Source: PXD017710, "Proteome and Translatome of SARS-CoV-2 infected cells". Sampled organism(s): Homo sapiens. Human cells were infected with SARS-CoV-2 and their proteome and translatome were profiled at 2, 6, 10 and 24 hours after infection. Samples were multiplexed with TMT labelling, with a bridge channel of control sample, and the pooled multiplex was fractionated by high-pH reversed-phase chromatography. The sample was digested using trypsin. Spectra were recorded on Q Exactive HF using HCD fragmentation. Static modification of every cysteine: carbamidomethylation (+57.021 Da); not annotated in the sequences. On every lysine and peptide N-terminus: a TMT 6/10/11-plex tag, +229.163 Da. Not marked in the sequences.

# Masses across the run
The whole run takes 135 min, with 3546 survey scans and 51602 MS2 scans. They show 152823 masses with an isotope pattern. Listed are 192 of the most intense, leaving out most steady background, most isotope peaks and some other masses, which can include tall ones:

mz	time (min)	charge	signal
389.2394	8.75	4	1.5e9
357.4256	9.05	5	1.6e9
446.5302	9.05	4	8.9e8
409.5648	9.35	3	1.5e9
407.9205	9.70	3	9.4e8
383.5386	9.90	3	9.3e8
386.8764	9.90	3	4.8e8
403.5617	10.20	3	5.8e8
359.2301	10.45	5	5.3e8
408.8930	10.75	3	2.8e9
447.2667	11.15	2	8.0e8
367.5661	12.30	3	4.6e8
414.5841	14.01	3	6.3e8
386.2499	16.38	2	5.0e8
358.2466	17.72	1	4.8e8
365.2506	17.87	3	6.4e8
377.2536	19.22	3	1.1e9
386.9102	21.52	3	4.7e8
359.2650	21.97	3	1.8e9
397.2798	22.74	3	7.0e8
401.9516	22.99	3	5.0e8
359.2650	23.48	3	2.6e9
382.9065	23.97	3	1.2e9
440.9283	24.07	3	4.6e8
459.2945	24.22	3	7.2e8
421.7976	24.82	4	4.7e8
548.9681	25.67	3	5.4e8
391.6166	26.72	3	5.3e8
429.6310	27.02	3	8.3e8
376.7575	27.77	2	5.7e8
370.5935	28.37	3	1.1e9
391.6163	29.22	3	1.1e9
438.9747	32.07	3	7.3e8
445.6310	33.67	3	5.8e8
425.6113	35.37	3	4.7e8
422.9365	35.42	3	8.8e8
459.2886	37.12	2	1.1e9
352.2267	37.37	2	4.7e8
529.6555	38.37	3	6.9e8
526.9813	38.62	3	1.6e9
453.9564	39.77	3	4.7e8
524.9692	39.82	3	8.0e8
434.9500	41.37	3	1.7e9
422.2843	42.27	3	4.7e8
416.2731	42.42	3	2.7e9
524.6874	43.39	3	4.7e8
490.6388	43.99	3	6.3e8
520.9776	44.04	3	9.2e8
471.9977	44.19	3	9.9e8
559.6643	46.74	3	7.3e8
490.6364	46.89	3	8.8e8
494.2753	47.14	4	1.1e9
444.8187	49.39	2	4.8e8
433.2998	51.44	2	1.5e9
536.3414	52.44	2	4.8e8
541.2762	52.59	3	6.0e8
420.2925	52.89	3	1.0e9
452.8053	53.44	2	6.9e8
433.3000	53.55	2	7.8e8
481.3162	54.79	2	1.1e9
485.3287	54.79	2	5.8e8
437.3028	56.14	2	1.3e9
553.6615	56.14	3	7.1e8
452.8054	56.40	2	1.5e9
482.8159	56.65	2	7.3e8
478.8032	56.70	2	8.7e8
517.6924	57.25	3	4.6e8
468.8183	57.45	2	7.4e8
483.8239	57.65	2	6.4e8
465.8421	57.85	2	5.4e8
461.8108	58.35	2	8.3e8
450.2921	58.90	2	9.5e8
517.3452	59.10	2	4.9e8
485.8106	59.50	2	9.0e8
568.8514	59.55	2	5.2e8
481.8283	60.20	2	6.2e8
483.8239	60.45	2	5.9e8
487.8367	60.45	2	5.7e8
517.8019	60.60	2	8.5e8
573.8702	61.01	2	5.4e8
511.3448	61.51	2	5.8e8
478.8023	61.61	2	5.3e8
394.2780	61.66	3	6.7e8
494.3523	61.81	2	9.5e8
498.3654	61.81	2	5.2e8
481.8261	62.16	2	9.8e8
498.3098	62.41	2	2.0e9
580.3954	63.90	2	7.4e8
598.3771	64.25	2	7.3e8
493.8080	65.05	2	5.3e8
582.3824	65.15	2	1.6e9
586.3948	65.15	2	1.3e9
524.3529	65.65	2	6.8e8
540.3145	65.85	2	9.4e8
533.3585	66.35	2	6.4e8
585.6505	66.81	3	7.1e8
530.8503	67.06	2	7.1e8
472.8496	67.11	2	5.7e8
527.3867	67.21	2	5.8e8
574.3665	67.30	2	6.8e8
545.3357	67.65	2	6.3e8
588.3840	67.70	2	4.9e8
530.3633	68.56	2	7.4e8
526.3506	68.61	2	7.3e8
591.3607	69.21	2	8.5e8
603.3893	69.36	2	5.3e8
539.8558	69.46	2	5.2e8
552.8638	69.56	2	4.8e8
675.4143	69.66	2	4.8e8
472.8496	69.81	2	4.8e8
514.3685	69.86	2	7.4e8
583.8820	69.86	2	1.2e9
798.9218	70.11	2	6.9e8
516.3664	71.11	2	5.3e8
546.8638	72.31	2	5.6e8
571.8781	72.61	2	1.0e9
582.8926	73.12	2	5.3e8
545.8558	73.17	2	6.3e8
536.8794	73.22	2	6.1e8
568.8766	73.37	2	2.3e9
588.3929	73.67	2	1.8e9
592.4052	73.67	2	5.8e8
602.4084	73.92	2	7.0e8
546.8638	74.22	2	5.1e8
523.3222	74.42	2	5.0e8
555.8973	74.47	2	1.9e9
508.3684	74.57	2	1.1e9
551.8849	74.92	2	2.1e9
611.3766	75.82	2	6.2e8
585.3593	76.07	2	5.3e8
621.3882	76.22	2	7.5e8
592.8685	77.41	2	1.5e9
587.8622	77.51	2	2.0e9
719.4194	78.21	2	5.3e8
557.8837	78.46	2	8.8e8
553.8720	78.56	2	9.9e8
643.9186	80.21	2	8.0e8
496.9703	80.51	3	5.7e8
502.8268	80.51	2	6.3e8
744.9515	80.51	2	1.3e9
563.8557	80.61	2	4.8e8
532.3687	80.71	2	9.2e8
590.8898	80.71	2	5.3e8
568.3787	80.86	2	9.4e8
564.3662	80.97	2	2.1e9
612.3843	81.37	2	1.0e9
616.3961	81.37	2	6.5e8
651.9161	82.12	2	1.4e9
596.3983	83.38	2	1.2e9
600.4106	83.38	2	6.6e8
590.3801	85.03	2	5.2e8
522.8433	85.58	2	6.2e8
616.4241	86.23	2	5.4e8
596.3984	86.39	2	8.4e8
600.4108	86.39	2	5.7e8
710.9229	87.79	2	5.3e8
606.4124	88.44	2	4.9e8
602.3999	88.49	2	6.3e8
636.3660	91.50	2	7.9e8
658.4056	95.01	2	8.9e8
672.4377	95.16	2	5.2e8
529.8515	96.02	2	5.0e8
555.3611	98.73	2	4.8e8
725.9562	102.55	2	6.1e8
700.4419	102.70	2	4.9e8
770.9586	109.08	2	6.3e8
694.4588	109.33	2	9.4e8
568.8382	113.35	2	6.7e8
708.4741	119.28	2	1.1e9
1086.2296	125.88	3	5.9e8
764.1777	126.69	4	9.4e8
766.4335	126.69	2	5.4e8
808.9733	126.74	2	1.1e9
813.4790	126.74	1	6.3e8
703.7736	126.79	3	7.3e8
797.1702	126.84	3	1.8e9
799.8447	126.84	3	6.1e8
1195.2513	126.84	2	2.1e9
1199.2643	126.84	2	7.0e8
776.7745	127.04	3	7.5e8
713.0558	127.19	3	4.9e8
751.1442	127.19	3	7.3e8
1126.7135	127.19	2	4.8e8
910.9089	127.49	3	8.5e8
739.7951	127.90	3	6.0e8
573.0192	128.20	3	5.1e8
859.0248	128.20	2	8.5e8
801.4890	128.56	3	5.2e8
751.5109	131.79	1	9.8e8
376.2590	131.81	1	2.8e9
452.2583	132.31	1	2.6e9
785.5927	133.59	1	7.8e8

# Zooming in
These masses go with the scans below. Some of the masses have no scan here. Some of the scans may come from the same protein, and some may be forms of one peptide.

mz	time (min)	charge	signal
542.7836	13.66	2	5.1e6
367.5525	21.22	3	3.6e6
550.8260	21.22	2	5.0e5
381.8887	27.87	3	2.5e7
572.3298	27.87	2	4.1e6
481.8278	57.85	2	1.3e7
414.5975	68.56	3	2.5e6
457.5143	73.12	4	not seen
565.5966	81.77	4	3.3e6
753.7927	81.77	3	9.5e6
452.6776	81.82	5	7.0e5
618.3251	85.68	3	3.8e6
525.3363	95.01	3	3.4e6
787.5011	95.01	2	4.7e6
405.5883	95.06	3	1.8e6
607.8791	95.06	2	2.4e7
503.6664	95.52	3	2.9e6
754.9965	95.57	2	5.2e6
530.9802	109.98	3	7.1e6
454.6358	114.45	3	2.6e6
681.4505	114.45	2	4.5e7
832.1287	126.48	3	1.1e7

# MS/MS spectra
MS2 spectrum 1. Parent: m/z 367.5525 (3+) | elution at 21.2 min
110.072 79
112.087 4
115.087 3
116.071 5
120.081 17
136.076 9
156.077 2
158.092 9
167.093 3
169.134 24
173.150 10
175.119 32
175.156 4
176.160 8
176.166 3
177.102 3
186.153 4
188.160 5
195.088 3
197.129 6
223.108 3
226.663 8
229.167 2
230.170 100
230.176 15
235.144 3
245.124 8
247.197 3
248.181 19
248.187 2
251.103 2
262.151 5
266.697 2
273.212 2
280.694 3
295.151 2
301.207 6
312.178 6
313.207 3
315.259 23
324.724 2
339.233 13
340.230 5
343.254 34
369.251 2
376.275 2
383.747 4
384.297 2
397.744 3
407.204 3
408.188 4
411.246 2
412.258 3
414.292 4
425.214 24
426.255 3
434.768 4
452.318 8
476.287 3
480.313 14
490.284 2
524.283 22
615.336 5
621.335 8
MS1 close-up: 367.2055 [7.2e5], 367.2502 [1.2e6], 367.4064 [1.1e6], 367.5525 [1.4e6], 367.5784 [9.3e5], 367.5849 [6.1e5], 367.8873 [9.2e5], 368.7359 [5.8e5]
Marked peaks:
mz,ion
175.119,y1 +R
262.151,y2 +S
425.214,y3 +Y
524.283,y4 +V
621.335,y5 +P
343.254,b1 +L
480.313,b2 +H
158.092,y1-NH3
245.124,y2-NH3
407.204,y3-H2O
408.188,y3-NH3
411.246,b5-H2O(2+)
315.259,a1
452.318,a2
169.134,internal-PV-CO
197.129,internal-PV
223.108,internal-YS-CO
251.103,internal-YS
110.072,imm H
112.087,imm R-NH3
136.076,imm Y
230.170,tag ion
Best candidate: LHPVYSR [99%]
From: Inositol hexakisphosphate and diphosphoinositol-pentakisphosphate kinase 2 (PPIP5K2, O43314)

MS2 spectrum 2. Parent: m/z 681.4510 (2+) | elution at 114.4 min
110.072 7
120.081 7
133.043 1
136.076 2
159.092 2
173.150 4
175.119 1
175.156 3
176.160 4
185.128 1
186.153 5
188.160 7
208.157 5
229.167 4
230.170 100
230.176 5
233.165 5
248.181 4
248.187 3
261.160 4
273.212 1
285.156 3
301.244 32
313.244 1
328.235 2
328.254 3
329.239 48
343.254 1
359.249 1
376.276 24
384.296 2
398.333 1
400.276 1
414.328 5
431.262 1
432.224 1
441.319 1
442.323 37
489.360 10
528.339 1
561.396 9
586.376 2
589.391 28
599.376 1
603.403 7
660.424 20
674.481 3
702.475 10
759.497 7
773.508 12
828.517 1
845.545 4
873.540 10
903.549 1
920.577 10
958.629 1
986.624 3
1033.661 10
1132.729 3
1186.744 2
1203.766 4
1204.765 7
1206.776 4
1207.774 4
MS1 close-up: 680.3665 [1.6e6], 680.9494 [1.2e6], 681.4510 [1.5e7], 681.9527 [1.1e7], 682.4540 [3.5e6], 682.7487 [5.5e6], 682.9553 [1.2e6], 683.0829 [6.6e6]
Marked peaks:
mz,ion
376.276,y1 +K
489.360,y2 +L
603.403,y3 +N
660.424,y4 +G
773.508,y5 +L
920.577,y6 +F
1033.661,y7 +L
329.239,b1 +V
442.323,b2 +L
589.391,b3 +F
702.475,b4 +L
759.497,b5 +G
873.540,b6 +N
986.624,b7 +L
359.249,y1-NH3
586.376,y3-NH3
903.549,y6-NH3
301.244,a1
414.328,a2
561.396,a3
674.481,a4
845.545,a6
958.629,a7
233.165,internal-LF-CO
261.160,internal-LF
285.156,internal-LGN
431.262,internal-LFLG
432.224,internal-FLGN
120.081,imm F
230.170,tag ion
Best candidate: VLFLGNLK [99%]
From: Coronin-2A (CORO2A, Q92828)

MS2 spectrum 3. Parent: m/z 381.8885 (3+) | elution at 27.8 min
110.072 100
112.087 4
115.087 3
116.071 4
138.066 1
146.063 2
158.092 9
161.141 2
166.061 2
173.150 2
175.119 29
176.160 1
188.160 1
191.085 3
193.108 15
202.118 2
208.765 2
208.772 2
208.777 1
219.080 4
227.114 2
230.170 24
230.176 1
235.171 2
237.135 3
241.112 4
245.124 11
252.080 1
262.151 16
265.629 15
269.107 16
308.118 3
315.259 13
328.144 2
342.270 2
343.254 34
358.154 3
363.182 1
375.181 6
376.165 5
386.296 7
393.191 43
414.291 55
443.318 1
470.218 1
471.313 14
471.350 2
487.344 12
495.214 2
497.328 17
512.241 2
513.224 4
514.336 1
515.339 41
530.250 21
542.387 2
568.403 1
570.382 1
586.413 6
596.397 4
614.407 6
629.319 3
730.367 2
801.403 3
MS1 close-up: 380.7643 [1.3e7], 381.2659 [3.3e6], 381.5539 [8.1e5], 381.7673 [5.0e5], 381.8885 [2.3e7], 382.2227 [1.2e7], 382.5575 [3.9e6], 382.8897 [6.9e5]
Marked peaks:
mz,ion
175.119,y1 +R
262.151,y2 +S
393.191,y3 +M
530.250,y4 +H
265.629,y4(2+)
629.319,y5 +V
730.367,y6 +T
801.403,y7 +A
343.254,b1 +L
414.291,b2 +A
515.339,b3 +T
614.407,b4 +V
158.092,y1-NH3
245.124,y2-NH3
375.181,y3-H2O
376.165,y3-NH3
512.241,y4-H2O
513.224,y4-NH3
497.328,b3-H2O
596.397,b4-H2O
315.259,a1
386.296,a2
487.344,a3
586.413,a4
191.085,internal-MS-CO
219.080,internal-MS
237.135,internal-VH
241.112,internal-HM-CO
269.107,internal-HM
110.072,imm H
112.087,imm R-NH3
230.170,tag ion
Best candidate: LATVHMSR [99%]
From: Putative lipid scramblase CLPTM1 (CLPTM1, O96005)

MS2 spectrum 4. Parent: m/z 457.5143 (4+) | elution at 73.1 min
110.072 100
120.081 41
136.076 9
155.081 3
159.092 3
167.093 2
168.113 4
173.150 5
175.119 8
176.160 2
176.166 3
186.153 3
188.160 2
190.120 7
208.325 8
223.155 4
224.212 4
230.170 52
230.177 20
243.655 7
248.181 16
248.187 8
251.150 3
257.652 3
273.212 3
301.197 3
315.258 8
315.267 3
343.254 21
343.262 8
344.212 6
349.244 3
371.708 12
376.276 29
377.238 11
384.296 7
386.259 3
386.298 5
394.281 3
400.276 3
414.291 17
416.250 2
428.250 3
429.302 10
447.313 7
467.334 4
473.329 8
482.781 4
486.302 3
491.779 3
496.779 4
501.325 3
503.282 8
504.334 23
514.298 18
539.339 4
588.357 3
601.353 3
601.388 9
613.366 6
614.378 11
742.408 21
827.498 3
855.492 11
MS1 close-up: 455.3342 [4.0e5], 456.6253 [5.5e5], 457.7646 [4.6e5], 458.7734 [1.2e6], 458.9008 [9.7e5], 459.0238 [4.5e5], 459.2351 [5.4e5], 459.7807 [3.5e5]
Marked peaks:
mz,ion
376.276,y1 +K
447.313,y2 +A
504.334,y3 +G
601.388,y4 +P
301.197,y4(2+)
377.238,b1 +F
514.298,b2 +H
257.652,b2(2+)
613.366,b3 +V
742.408,b4 +E
371.708,b4(2+)
855.492,b5 +L
428.250,b5(2+)
496.779,b6(2+) +H
429.302,y2-H2O
349.244,a1
486.302,a2
827.498,a5
155.081,internal-PG
223.155,internal-LH-CO
251.150,internal-LH
110.072,imm H
120.081,imm F
230.170,tag ion
Best candidate: FHVELHFSPGAK [99%]
From: Inositol hexakisphosphate and diphosphoinositol-pentakisphosphate kinase 2 (PPIP5K2, O43314)

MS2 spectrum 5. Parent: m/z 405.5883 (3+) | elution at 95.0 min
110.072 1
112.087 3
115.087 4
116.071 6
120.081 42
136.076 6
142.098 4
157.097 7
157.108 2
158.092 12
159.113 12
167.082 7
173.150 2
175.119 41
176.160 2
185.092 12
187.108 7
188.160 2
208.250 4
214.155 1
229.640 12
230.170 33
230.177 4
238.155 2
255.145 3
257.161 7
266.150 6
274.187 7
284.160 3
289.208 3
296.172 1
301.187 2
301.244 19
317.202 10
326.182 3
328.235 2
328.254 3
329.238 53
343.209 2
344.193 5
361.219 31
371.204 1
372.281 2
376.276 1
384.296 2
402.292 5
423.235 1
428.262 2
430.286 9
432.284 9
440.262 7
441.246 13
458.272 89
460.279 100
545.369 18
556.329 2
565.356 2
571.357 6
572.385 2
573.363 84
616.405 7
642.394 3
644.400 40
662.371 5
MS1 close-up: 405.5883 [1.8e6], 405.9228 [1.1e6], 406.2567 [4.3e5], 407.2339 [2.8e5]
Marked peaks:
mz,ion
175.119,y1 +R
274.187,y2 +V
361.219,y3 +S
458.272,y4 +P
229.640,y4(2+)
571.357,y5 +L
642.394,y6 +A
329.238,b1 +V
460.279,b2 +M
573.363,b3 +L
644.400,b4 +A
157.108,y1-H2O
158.092,y1-NH3
257.161,y2-NH3
343.209,y3-H2O
344.193,y3-NH3
440.262,y4-H2O
441.246,y4-NH3
301.244,a1
432.284,a2
545.369,a3
616.405,a4
157.097,internal-PS-CO
159.113,internal-SV-CO
167.082,internal-PS-H2O
185.092,internal-PS
187.108,internal-SV
266.150,internal-PSV-H2O
284.160,internal-PSV
112.087,imm R-NH3
230.170,tag ion
Best candidate: VMLALPSVR [99%]
From: Protein phosphatase 1 regulatory subunit 7 (PPP1R7, Q15435)

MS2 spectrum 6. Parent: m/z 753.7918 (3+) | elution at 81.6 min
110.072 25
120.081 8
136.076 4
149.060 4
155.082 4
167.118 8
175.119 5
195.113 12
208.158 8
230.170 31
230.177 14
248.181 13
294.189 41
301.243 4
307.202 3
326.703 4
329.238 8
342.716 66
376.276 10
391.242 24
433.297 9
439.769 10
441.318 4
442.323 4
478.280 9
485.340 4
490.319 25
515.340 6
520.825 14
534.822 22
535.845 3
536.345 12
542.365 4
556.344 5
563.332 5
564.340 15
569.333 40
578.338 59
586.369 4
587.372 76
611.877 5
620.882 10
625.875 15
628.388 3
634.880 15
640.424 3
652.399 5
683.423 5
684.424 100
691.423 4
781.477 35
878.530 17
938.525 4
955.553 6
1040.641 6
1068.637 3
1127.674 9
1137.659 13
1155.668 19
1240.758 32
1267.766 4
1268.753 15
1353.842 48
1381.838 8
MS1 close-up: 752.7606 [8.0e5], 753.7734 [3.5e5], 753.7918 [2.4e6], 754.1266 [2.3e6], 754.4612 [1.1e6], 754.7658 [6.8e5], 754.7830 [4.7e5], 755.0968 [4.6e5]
Marked peaks:
mz,ion
376.276,y1 +K
433.297,y2 +G
490.319,y3 +G
587.372,y4 +P
294.189,y4(2+)
684.424,y5 +P
342.716,y5(2+)
781.477,y6 +P
391.242,y6(2+)
878.530,y7 +P
439.769,y7(2+)
329.238,b1 +V
485.340,b2 +R
955.553,b8
478.280,b8(2+)
1068.637,b9 +L
534.822,b9(2+)
1155.668,b10 +S
578.338,b10(2+)
1268.753,b11 +L
634.880,b11(2+)
1381.838,b12 +L
691.423,b12(2+)
938.525,b8-NH3
1137.659,b10-H2O
569.333,b10-H2O(2+)
625.875,b11-H2O(2+)
301.243,a1
1040.641,a9
1127.674,a10
1240.758,a11
1353.842,a12
155.082,internal-PG
167.118,internal-PP-CO
195.113,internal-PP
230.170,tag ion
Best candidate: VRPASTGGLSLLPPPPGGK [99%]
From: Adaptin ear-binding coat-associated protein 2 (NECAP2, Q9NVZ3)

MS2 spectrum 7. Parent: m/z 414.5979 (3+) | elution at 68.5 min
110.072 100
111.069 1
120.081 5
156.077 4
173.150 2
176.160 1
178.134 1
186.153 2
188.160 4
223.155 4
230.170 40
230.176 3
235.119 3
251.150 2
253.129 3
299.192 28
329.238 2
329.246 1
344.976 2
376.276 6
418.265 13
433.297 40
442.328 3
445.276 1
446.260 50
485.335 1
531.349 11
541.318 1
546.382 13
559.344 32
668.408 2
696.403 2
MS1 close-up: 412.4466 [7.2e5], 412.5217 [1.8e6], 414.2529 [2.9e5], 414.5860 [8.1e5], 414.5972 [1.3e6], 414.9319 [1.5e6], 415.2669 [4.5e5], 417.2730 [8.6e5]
Marked peaks:
mz,ion
376.276,y1 +K
433.297,y2 +G
546.382,y3 +I
299.192,b1 +S[-18.0106]
446.260,b2 +F
559.344,b3 +L
696.403,b4 +H
418.265,a2
531.349,a3
668.408,a4
223.155,internal-LH-CO
251.150,internal-LH
110.072,imm H
120.081,imm F
230.170,tag ion
Best candidate: S[-18.0106]FLHIGK [90%]
From: GDP-mannose 4,6 dehydratase (GMDS, O60547)

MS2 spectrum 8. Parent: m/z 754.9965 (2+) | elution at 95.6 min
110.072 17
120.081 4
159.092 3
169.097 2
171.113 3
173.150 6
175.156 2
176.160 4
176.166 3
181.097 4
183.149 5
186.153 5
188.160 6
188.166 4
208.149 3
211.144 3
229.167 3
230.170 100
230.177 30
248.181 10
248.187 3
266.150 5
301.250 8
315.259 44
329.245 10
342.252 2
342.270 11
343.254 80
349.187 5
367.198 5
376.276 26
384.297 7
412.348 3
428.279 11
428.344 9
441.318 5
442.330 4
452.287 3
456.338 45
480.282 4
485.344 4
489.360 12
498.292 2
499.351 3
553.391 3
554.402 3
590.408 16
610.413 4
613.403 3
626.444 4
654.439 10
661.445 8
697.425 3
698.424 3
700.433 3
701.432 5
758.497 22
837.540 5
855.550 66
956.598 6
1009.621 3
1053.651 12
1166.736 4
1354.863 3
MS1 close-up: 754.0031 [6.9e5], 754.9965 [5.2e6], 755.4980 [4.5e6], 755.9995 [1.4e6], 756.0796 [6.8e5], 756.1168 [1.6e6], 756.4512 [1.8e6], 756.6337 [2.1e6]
Marked peaks:
mz,ion
376.276,y1 +K
489.360,y2 +L
590.408,y3 +T
661.445,y4 +A
758.497,y5 +P
855.550,y6 +P
428.279,y6(2+)
956.598,y7 +T
1053.651,y8 +P
1166.736,y9 +L
343.254,b1 +I
456.338,b2 +L
553.391,b3 +P
654.439,b4 +T
837.540,y6-H2O
315.259,a1
428.344,a2
626.444,a4
169.097,internal-PA
183.149,internal-LP-CO
211.144,internal-LP
266.150,internal-PPA
367.198,internal-TPPA
480.282,internal-PPATL
230.170,tag ion
Best candidate: ILPTPPATLK [99%]
From: Inositol hexakisphosphate and diphosphoinositol-pentakisphosphate kinase 2 (PPIP5K2, O43314)

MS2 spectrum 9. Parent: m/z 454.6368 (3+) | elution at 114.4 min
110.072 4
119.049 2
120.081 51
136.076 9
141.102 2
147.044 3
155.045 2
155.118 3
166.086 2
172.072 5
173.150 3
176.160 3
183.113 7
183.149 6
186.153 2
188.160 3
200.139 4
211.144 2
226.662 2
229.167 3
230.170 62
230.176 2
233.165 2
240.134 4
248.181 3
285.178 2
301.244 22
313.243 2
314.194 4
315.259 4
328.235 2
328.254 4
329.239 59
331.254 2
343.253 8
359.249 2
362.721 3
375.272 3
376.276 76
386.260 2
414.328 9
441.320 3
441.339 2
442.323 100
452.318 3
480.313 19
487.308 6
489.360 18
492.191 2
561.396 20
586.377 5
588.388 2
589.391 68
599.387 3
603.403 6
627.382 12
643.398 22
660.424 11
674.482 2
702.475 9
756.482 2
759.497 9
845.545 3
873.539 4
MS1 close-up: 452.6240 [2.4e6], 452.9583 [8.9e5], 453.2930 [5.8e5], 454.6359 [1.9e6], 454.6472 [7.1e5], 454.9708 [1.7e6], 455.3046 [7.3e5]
The same neutral mass as scan 2, in a different charge state and at about the same time. The peaks in common include scan 2's b3, b4, b5, b6, y1, y2, y3 and y4.
Marked peaks:
mz,ion
376.276,y1 +K
489.360,y2 +L
603.403,y3 +N
660.424,y4 +G
329.239,b1 +V
442.323,b2 +L
589.391,b3 +F
702.475,b4 +L
759.497,b5 +G
873.539,b6 +N
359.249,y1-NH3
586.377,y3-NH3
643.398,y4-NH3
756.482,y5-NH3
301.244,a1
414.328,a2
561.396,a3
674.482,a4
845.545,a6
172.072,internal-GN
120.081,imm F
230.170,tag ion
Best candidate: VLFLGNLK [99%]
From: Coronin-2A (CORO2A, Q92828)

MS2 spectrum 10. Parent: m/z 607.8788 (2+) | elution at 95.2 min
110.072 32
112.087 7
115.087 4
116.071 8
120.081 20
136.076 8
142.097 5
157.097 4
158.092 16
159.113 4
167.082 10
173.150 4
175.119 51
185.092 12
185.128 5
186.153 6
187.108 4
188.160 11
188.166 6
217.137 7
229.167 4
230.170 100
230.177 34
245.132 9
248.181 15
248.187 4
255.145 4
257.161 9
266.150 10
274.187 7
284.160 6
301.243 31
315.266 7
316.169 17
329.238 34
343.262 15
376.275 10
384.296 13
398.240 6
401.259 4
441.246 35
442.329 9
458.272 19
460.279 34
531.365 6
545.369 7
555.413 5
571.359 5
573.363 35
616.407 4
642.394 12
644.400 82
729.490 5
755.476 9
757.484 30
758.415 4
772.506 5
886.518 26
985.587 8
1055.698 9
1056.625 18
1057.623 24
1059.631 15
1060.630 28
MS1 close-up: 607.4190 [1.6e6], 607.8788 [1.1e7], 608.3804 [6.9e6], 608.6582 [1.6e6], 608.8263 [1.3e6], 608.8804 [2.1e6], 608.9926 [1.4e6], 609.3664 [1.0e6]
Same neutral mass as scan 5, at another charge and at about the same time. The peaks in common include that scan's b2, b3, b4, y1, y2, y4, y5 and y6.
Marked peaks:
mz,ion
175.119,y1 +R
274.187,y2 +V
458.272,y4 +PS
571.359,y5 +L
642.394,y6 +A
755.476,y7 +L
886.518,y8 +M
329.238,b1 +V
460.279,b2 +M
573.363,b3 +L
644.400,b4 +A
757.484,b5 +L
158.092,y1-NH3
257.161,y2-NH3
441.246,y4-NH3
301.243,a1
545.369,a3
616.407,a4
729.490,a5
157.097,internal-PS-CO
159.113,internal-SV-CO
167.082,internal-PS-H2O
185.092,internal-PS
185.128,internal-LA
187.108,internal-SV
217.137,internal-ML-CO
245.132,internal-ML
266.150,internal-PSV-H2O
284.160,internal-PSV
316.169,internal-MLA
112.087,imm R-NH3
230.170,tag ion
Best candidate: VMLALPSVR [99%]
From: Protein phosphatase 1 regulatory subunit 7 (PPP1R7, Q15435)

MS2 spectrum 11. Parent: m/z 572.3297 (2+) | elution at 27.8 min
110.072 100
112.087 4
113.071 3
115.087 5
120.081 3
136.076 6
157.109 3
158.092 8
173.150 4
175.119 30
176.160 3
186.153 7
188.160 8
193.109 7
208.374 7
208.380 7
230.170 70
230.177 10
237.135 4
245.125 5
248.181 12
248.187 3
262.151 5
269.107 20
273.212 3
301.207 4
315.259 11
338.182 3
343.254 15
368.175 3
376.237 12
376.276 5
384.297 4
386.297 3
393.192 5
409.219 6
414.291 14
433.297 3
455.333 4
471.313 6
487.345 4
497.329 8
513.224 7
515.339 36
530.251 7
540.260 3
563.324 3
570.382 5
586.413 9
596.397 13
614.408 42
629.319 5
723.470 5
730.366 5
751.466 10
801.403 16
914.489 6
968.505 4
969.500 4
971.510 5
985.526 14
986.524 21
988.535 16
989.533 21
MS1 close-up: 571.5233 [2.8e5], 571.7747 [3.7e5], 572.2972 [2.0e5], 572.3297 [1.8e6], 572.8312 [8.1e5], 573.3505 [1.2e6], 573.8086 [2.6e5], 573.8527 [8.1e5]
Same neutral mass as scan 3, in a different charge state and at about the same time. Recurring here: scan 3's b4, y1, y2, y3, y4, y5, y6 and y7.
Marked peaks:
mz,ion
175.119,y1 +R
262.151,y2 +S
393.192,y3 +M
530.251,y4 +H
629.319,y5 +V
730.366,y6 +T
801.403,y7 +A
343.254,b1 +L
414.291,b2 +A
515.339,b3 +T
614.408,b4 +V
751.466,b5 +H
376.237,b5(2+)
157.109,y1-H2O
158.092,y1-NH3
245.125,y2-NH3
513.224,y4-NH3
497.329,b3-H2O
596.397,b4-H2O
315.259,a1
386.297,a2
487.345,a3
586.413,a4
723.470,a5
563.324,precursor-H2O(2+)
237.135,internal-VH
269.107,internal-HM
338.182,internal-TVH
368.175,internal-VHM
409.219,internal-ATVH
110.072,imm H
112.087,imm R-NH3
230.170,tag ion
Best candidate: LATVHMSR [99%]
From: Putative lipid scramblase CLPTM1 (CLPTM1, O96005)

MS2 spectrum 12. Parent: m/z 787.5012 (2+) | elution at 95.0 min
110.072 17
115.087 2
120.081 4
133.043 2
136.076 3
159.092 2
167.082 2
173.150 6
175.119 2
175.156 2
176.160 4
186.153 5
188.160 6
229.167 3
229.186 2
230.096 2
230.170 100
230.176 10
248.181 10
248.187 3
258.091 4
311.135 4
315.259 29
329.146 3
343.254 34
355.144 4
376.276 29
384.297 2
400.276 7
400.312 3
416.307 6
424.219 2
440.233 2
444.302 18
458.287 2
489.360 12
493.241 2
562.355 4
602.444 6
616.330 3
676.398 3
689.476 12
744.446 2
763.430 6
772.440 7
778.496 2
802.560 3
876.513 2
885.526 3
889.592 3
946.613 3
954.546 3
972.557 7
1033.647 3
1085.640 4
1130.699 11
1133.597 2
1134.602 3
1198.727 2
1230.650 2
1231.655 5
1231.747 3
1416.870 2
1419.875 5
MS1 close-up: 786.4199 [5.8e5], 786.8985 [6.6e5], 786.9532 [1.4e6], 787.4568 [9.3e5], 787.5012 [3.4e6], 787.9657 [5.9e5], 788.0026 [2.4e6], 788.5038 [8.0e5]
Marked peaks:
mz,ion
376.276,y1 +K
489.360,y2 +I
602.444,y3 +L
689.476,y4 +S
802.560,y5 +I
889.592,y6 +S
946.613,y7 +G
1033.647,y8 +S
1130.699,y9 +P
1231.747,y10 +T
343.254,b1 +L
444.302,b2 +T
772.440,b6
885.526,b7 +I
972.557,b8 +S
1085.640,b9 +L
1198.727,b10 +I
954.546,b8-H2O
315.259,a1
416.307,a2
744.446,a6
778.496,precursor-H2O(2+)
329.146,internal-PSGS
230.170,tag ion
Best candidate: LTPSGSISLIK [99%]
From: Inositol hexakisphosphate and diphosphoinositol-pentakisphosphate kinase 2 (PPIP5K2, O43314)

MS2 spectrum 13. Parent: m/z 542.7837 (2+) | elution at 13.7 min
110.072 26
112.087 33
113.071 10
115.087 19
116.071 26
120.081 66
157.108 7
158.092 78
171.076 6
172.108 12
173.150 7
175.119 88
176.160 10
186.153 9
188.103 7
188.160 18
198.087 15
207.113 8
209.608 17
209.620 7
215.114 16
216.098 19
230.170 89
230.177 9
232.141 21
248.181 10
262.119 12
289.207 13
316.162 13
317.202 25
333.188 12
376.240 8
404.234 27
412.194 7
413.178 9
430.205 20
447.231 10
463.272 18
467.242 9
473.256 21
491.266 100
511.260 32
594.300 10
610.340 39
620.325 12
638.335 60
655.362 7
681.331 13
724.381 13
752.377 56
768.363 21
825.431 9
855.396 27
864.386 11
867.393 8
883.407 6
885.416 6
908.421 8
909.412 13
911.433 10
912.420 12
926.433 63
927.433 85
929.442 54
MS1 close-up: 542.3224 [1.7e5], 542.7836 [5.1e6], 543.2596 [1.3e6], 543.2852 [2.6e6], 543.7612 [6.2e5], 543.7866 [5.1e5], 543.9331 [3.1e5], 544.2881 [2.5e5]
Marked peaks:
mz,ion
175.119,y1 +R
232.141,y2 +G
333.188,y3 +T
447.231,y4 +N
594.300,y5 +F
681.331,y6 +S
768.363,y7 +S
317.202,b1 +S
404.234,b2 +S
491.266,b3 +S
638.335,b4 +F
752.377,b5 +N
157.108,y1-H2O
158.092,y1-NH3
215.114,y2-NH3
316.162,y3-NH3
430.205,y4-NH3
473.256,b3-H2O
620.325,b4-H2O
289.207,a1
376.240,a2
463.272,a3
610.340,a4
724.381,a5
188.103,internal-NT-CO
198.087,internal-NT-H2O
216.098,internal-NT
262.119,internal-FN
112.087,imm R-NH3
120.081,imm F
230.170,tag ion
Best candidate: SSSFNTGR [99%]
From: GDP-mannose 4,6 dehydratase (GMDS, O60547)

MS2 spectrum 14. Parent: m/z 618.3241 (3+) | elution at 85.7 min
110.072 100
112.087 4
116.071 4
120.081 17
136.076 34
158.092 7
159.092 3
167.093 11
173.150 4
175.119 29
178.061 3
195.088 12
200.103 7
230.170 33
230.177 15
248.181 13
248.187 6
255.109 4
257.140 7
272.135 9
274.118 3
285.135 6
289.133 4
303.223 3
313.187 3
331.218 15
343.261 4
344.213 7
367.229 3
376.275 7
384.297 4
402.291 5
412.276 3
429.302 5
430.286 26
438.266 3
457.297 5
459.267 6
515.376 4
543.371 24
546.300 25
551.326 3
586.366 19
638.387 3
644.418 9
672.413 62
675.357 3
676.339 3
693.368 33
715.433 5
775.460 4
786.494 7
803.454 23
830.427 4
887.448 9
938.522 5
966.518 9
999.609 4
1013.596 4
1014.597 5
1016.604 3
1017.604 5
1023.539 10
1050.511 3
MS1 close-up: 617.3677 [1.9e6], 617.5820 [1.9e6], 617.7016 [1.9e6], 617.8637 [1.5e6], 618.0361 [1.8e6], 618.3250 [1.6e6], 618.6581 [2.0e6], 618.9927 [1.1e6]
Marked peaks:
mz,ion
175.119,y1 +R
459.267,y4 +GIN
546.300,y5 +S
693.368,y6 +F
830.427,y7 +H
887.448,y8 +G
1050.511,y9 +Y
331.218,b1 +T
430.286,b2 +V
543.371,b3 +L
672.413,b4 +E
803.454,b5 +M
966.518,b6 +Y
1023.539,b7 +G
158.092,y1-NH3
272.135,y2-NH3
675.357,y6-H2O
676.339,y6-NH3
412.276,b2-H2O
303.223,a1
402.291,a2
515.376,a3
644.418,a4
775.460,a5
938.522,a6
167.093,internal-GH-CO
195.088,internal-GH
257.140,internal-HF-CO
285.135,internal-HF
110.072,imm H
112.087,imm R-NH3
120.081,imm F
136.076,imm Y
230.170,tag ion
Best candidate: TVLEMYGHFSGINR [99%]
From: Inositol hexakisphosphate and diphosphoinositol-pentakisphosphate kinase 2 (PPIP5K2, O43314)

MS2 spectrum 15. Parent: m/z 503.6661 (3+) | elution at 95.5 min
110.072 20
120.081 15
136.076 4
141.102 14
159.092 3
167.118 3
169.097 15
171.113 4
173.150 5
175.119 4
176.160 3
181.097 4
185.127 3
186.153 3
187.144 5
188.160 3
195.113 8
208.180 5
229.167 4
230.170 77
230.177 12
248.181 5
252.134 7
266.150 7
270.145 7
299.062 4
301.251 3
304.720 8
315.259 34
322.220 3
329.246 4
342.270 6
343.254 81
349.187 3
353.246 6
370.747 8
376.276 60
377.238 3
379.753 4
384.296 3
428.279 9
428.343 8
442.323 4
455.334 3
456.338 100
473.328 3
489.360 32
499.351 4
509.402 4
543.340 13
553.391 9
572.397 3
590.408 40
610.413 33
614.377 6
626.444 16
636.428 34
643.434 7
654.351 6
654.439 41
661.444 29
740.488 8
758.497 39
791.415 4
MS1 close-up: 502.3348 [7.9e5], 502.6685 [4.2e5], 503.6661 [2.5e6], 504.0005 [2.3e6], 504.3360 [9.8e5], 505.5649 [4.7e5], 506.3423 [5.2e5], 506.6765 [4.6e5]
The same neutral mass as scan 8, at another charge and at about the same time. Shared peaks include scan 8's b3, b4, y1, y2, y3, y4, y5 and y6(2+).
Marked peaks:
mz,ion
376.276,y1 +K
489.360,y2 +L
590.408,y3 +T
661.444,y4 +A
758.497,y5 +P
379.753,y5(2+)
428.279,y6(2+) +P
343.254,b1 +I
456.338,b2 +L
553.391,b3 +P
654.439,b4 +T
572.397,y3-H2O
643.434,y4-H2O
322.220,y4-H2O(2+)
740.488,y5-H2O
370.747,y5-H2O(2+)
636.428,b4-H2O
315.259,a1
428.343,a2
626.444,a4
141.102,internal-PA-CO
167.118,internal-PP-CO
169.097,internal-PA
195.113,internal-PP
252.134,internal-PAT-H2O
266.150,internal-PPA
270.145,internal-PAT
230.170,tag ion
Best candidate: ILPTPPATLK [99%]
From: Inositol hexakisphosphate and diphosphoinositol-pentakisphosphate kinase 2 (PPIP5K2, O43314)

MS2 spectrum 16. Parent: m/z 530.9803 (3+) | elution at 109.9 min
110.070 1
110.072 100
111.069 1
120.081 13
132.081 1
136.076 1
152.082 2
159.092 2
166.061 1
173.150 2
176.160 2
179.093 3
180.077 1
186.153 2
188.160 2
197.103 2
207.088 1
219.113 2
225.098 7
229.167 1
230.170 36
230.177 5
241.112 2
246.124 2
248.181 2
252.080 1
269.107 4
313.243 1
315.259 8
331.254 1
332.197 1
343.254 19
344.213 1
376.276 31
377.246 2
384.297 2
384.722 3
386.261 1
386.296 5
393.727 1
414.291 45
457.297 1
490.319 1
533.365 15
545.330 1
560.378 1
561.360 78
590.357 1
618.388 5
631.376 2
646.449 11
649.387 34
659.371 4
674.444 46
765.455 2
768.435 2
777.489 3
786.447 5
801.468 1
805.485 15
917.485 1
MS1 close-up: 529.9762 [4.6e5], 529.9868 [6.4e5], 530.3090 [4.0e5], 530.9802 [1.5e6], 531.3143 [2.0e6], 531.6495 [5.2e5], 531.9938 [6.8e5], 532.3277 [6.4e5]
Marked peaks:
mz,ion
376.276,y1 +K
649.387,y3 +SW
786.447,y4 +H
393.727,y4(2+)
917.485,y5 +M
343.254,b1 +L
414.291,b2 +A
561.360,b3 +F
674.444,b4 +L
805.485,b5 +M
545.330,y2-NH3
631.376,y3-H2O
768.435,y4-H2O
384.722,y4-H2O(2+)
315.259,a1
386.296,a2
533.365,a3
646.449,a4
777.489,a5
197.103,internal-HS-CO
207.088,internal-HS-H2O
219.113,internal-AF
225.098,internal-HS
241.112,internal-MH-CO
269.107,internal-MH
332.197,internal-AFL
110.072,imm H
120.081,imm F
159.092,imm W
230.170,tag ion
Best candidate: LAFLMHSWK [99%]
From: Cysteine--tRNA ligase, cytoplasmic (CARS1, P49589)

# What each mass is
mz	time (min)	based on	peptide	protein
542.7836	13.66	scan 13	SSSFNTGR	GMDS
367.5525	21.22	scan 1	LHPVYSR	PPIP5K2
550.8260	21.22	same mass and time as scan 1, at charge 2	LHPVYSR	PPIP5K2
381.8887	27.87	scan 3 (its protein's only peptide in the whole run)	LATVHMSR	CLPTM1 (rests on one peptide)
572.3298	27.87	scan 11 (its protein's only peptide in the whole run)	LATVHMSR	CLPTM1 (rests on one peptide)
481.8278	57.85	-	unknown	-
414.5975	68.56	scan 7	S[-18.0106]FLHIGK	GMDS
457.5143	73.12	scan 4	FHVELHFSPGAK	PPIP5K2
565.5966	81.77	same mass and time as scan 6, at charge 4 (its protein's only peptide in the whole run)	VRPASTGGLSLLPPPPGGK	NECAP2 (rests on one peptide)
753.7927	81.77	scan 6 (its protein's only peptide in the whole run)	VRPASTGGLSLLPPPPGGK	NECAP2 (rests on one peptide)
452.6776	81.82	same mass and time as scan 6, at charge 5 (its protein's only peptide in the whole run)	VRPASTGGLSLLPPPPGGK	NECAP2 (rests on one peptide)
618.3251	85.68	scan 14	TVLEMYGHFSGINR	PPIP5K2
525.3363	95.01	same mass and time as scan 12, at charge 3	LTPSGSISLIK	PPIP5K2
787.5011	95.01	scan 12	LTPSGSISLIK	PPIP5K2
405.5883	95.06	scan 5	VMLALPSVR	PPP1R7
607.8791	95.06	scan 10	VMLALPSVR	PPP1R7
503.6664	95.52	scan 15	ILPTPPATLK	PPIP5K2
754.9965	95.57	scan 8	ILPTPPATLK	PPIP5K2
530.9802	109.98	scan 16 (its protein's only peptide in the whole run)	LAFLMHSWK	CARS1 (rests on one peptide)
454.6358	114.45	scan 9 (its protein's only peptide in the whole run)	VLFLGNLK	CORO2A (rests on one peptide)
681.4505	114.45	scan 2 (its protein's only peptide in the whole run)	VLFLGNLK	CORO2A (rests on one peptide)
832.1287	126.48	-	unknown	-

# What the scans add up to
- Scans 1, 4, 8, 12, 14 and 15: 5 peptides of Inositol hexakisphosphate and diphosphoinositol-pentakisphosphate kinase 2 (PPIP5K2, O43314). These scans cover residues 464-477, 641-651, 802-808, 887-898 and 1189-1198 of its 1243 residues.
- Scans 7 and 13: 2 peptides of GDP-mannose 4,6 dehydratase (GMDS, O60547). These scans cover residues 57-64 and 288-294 of its 372 residues.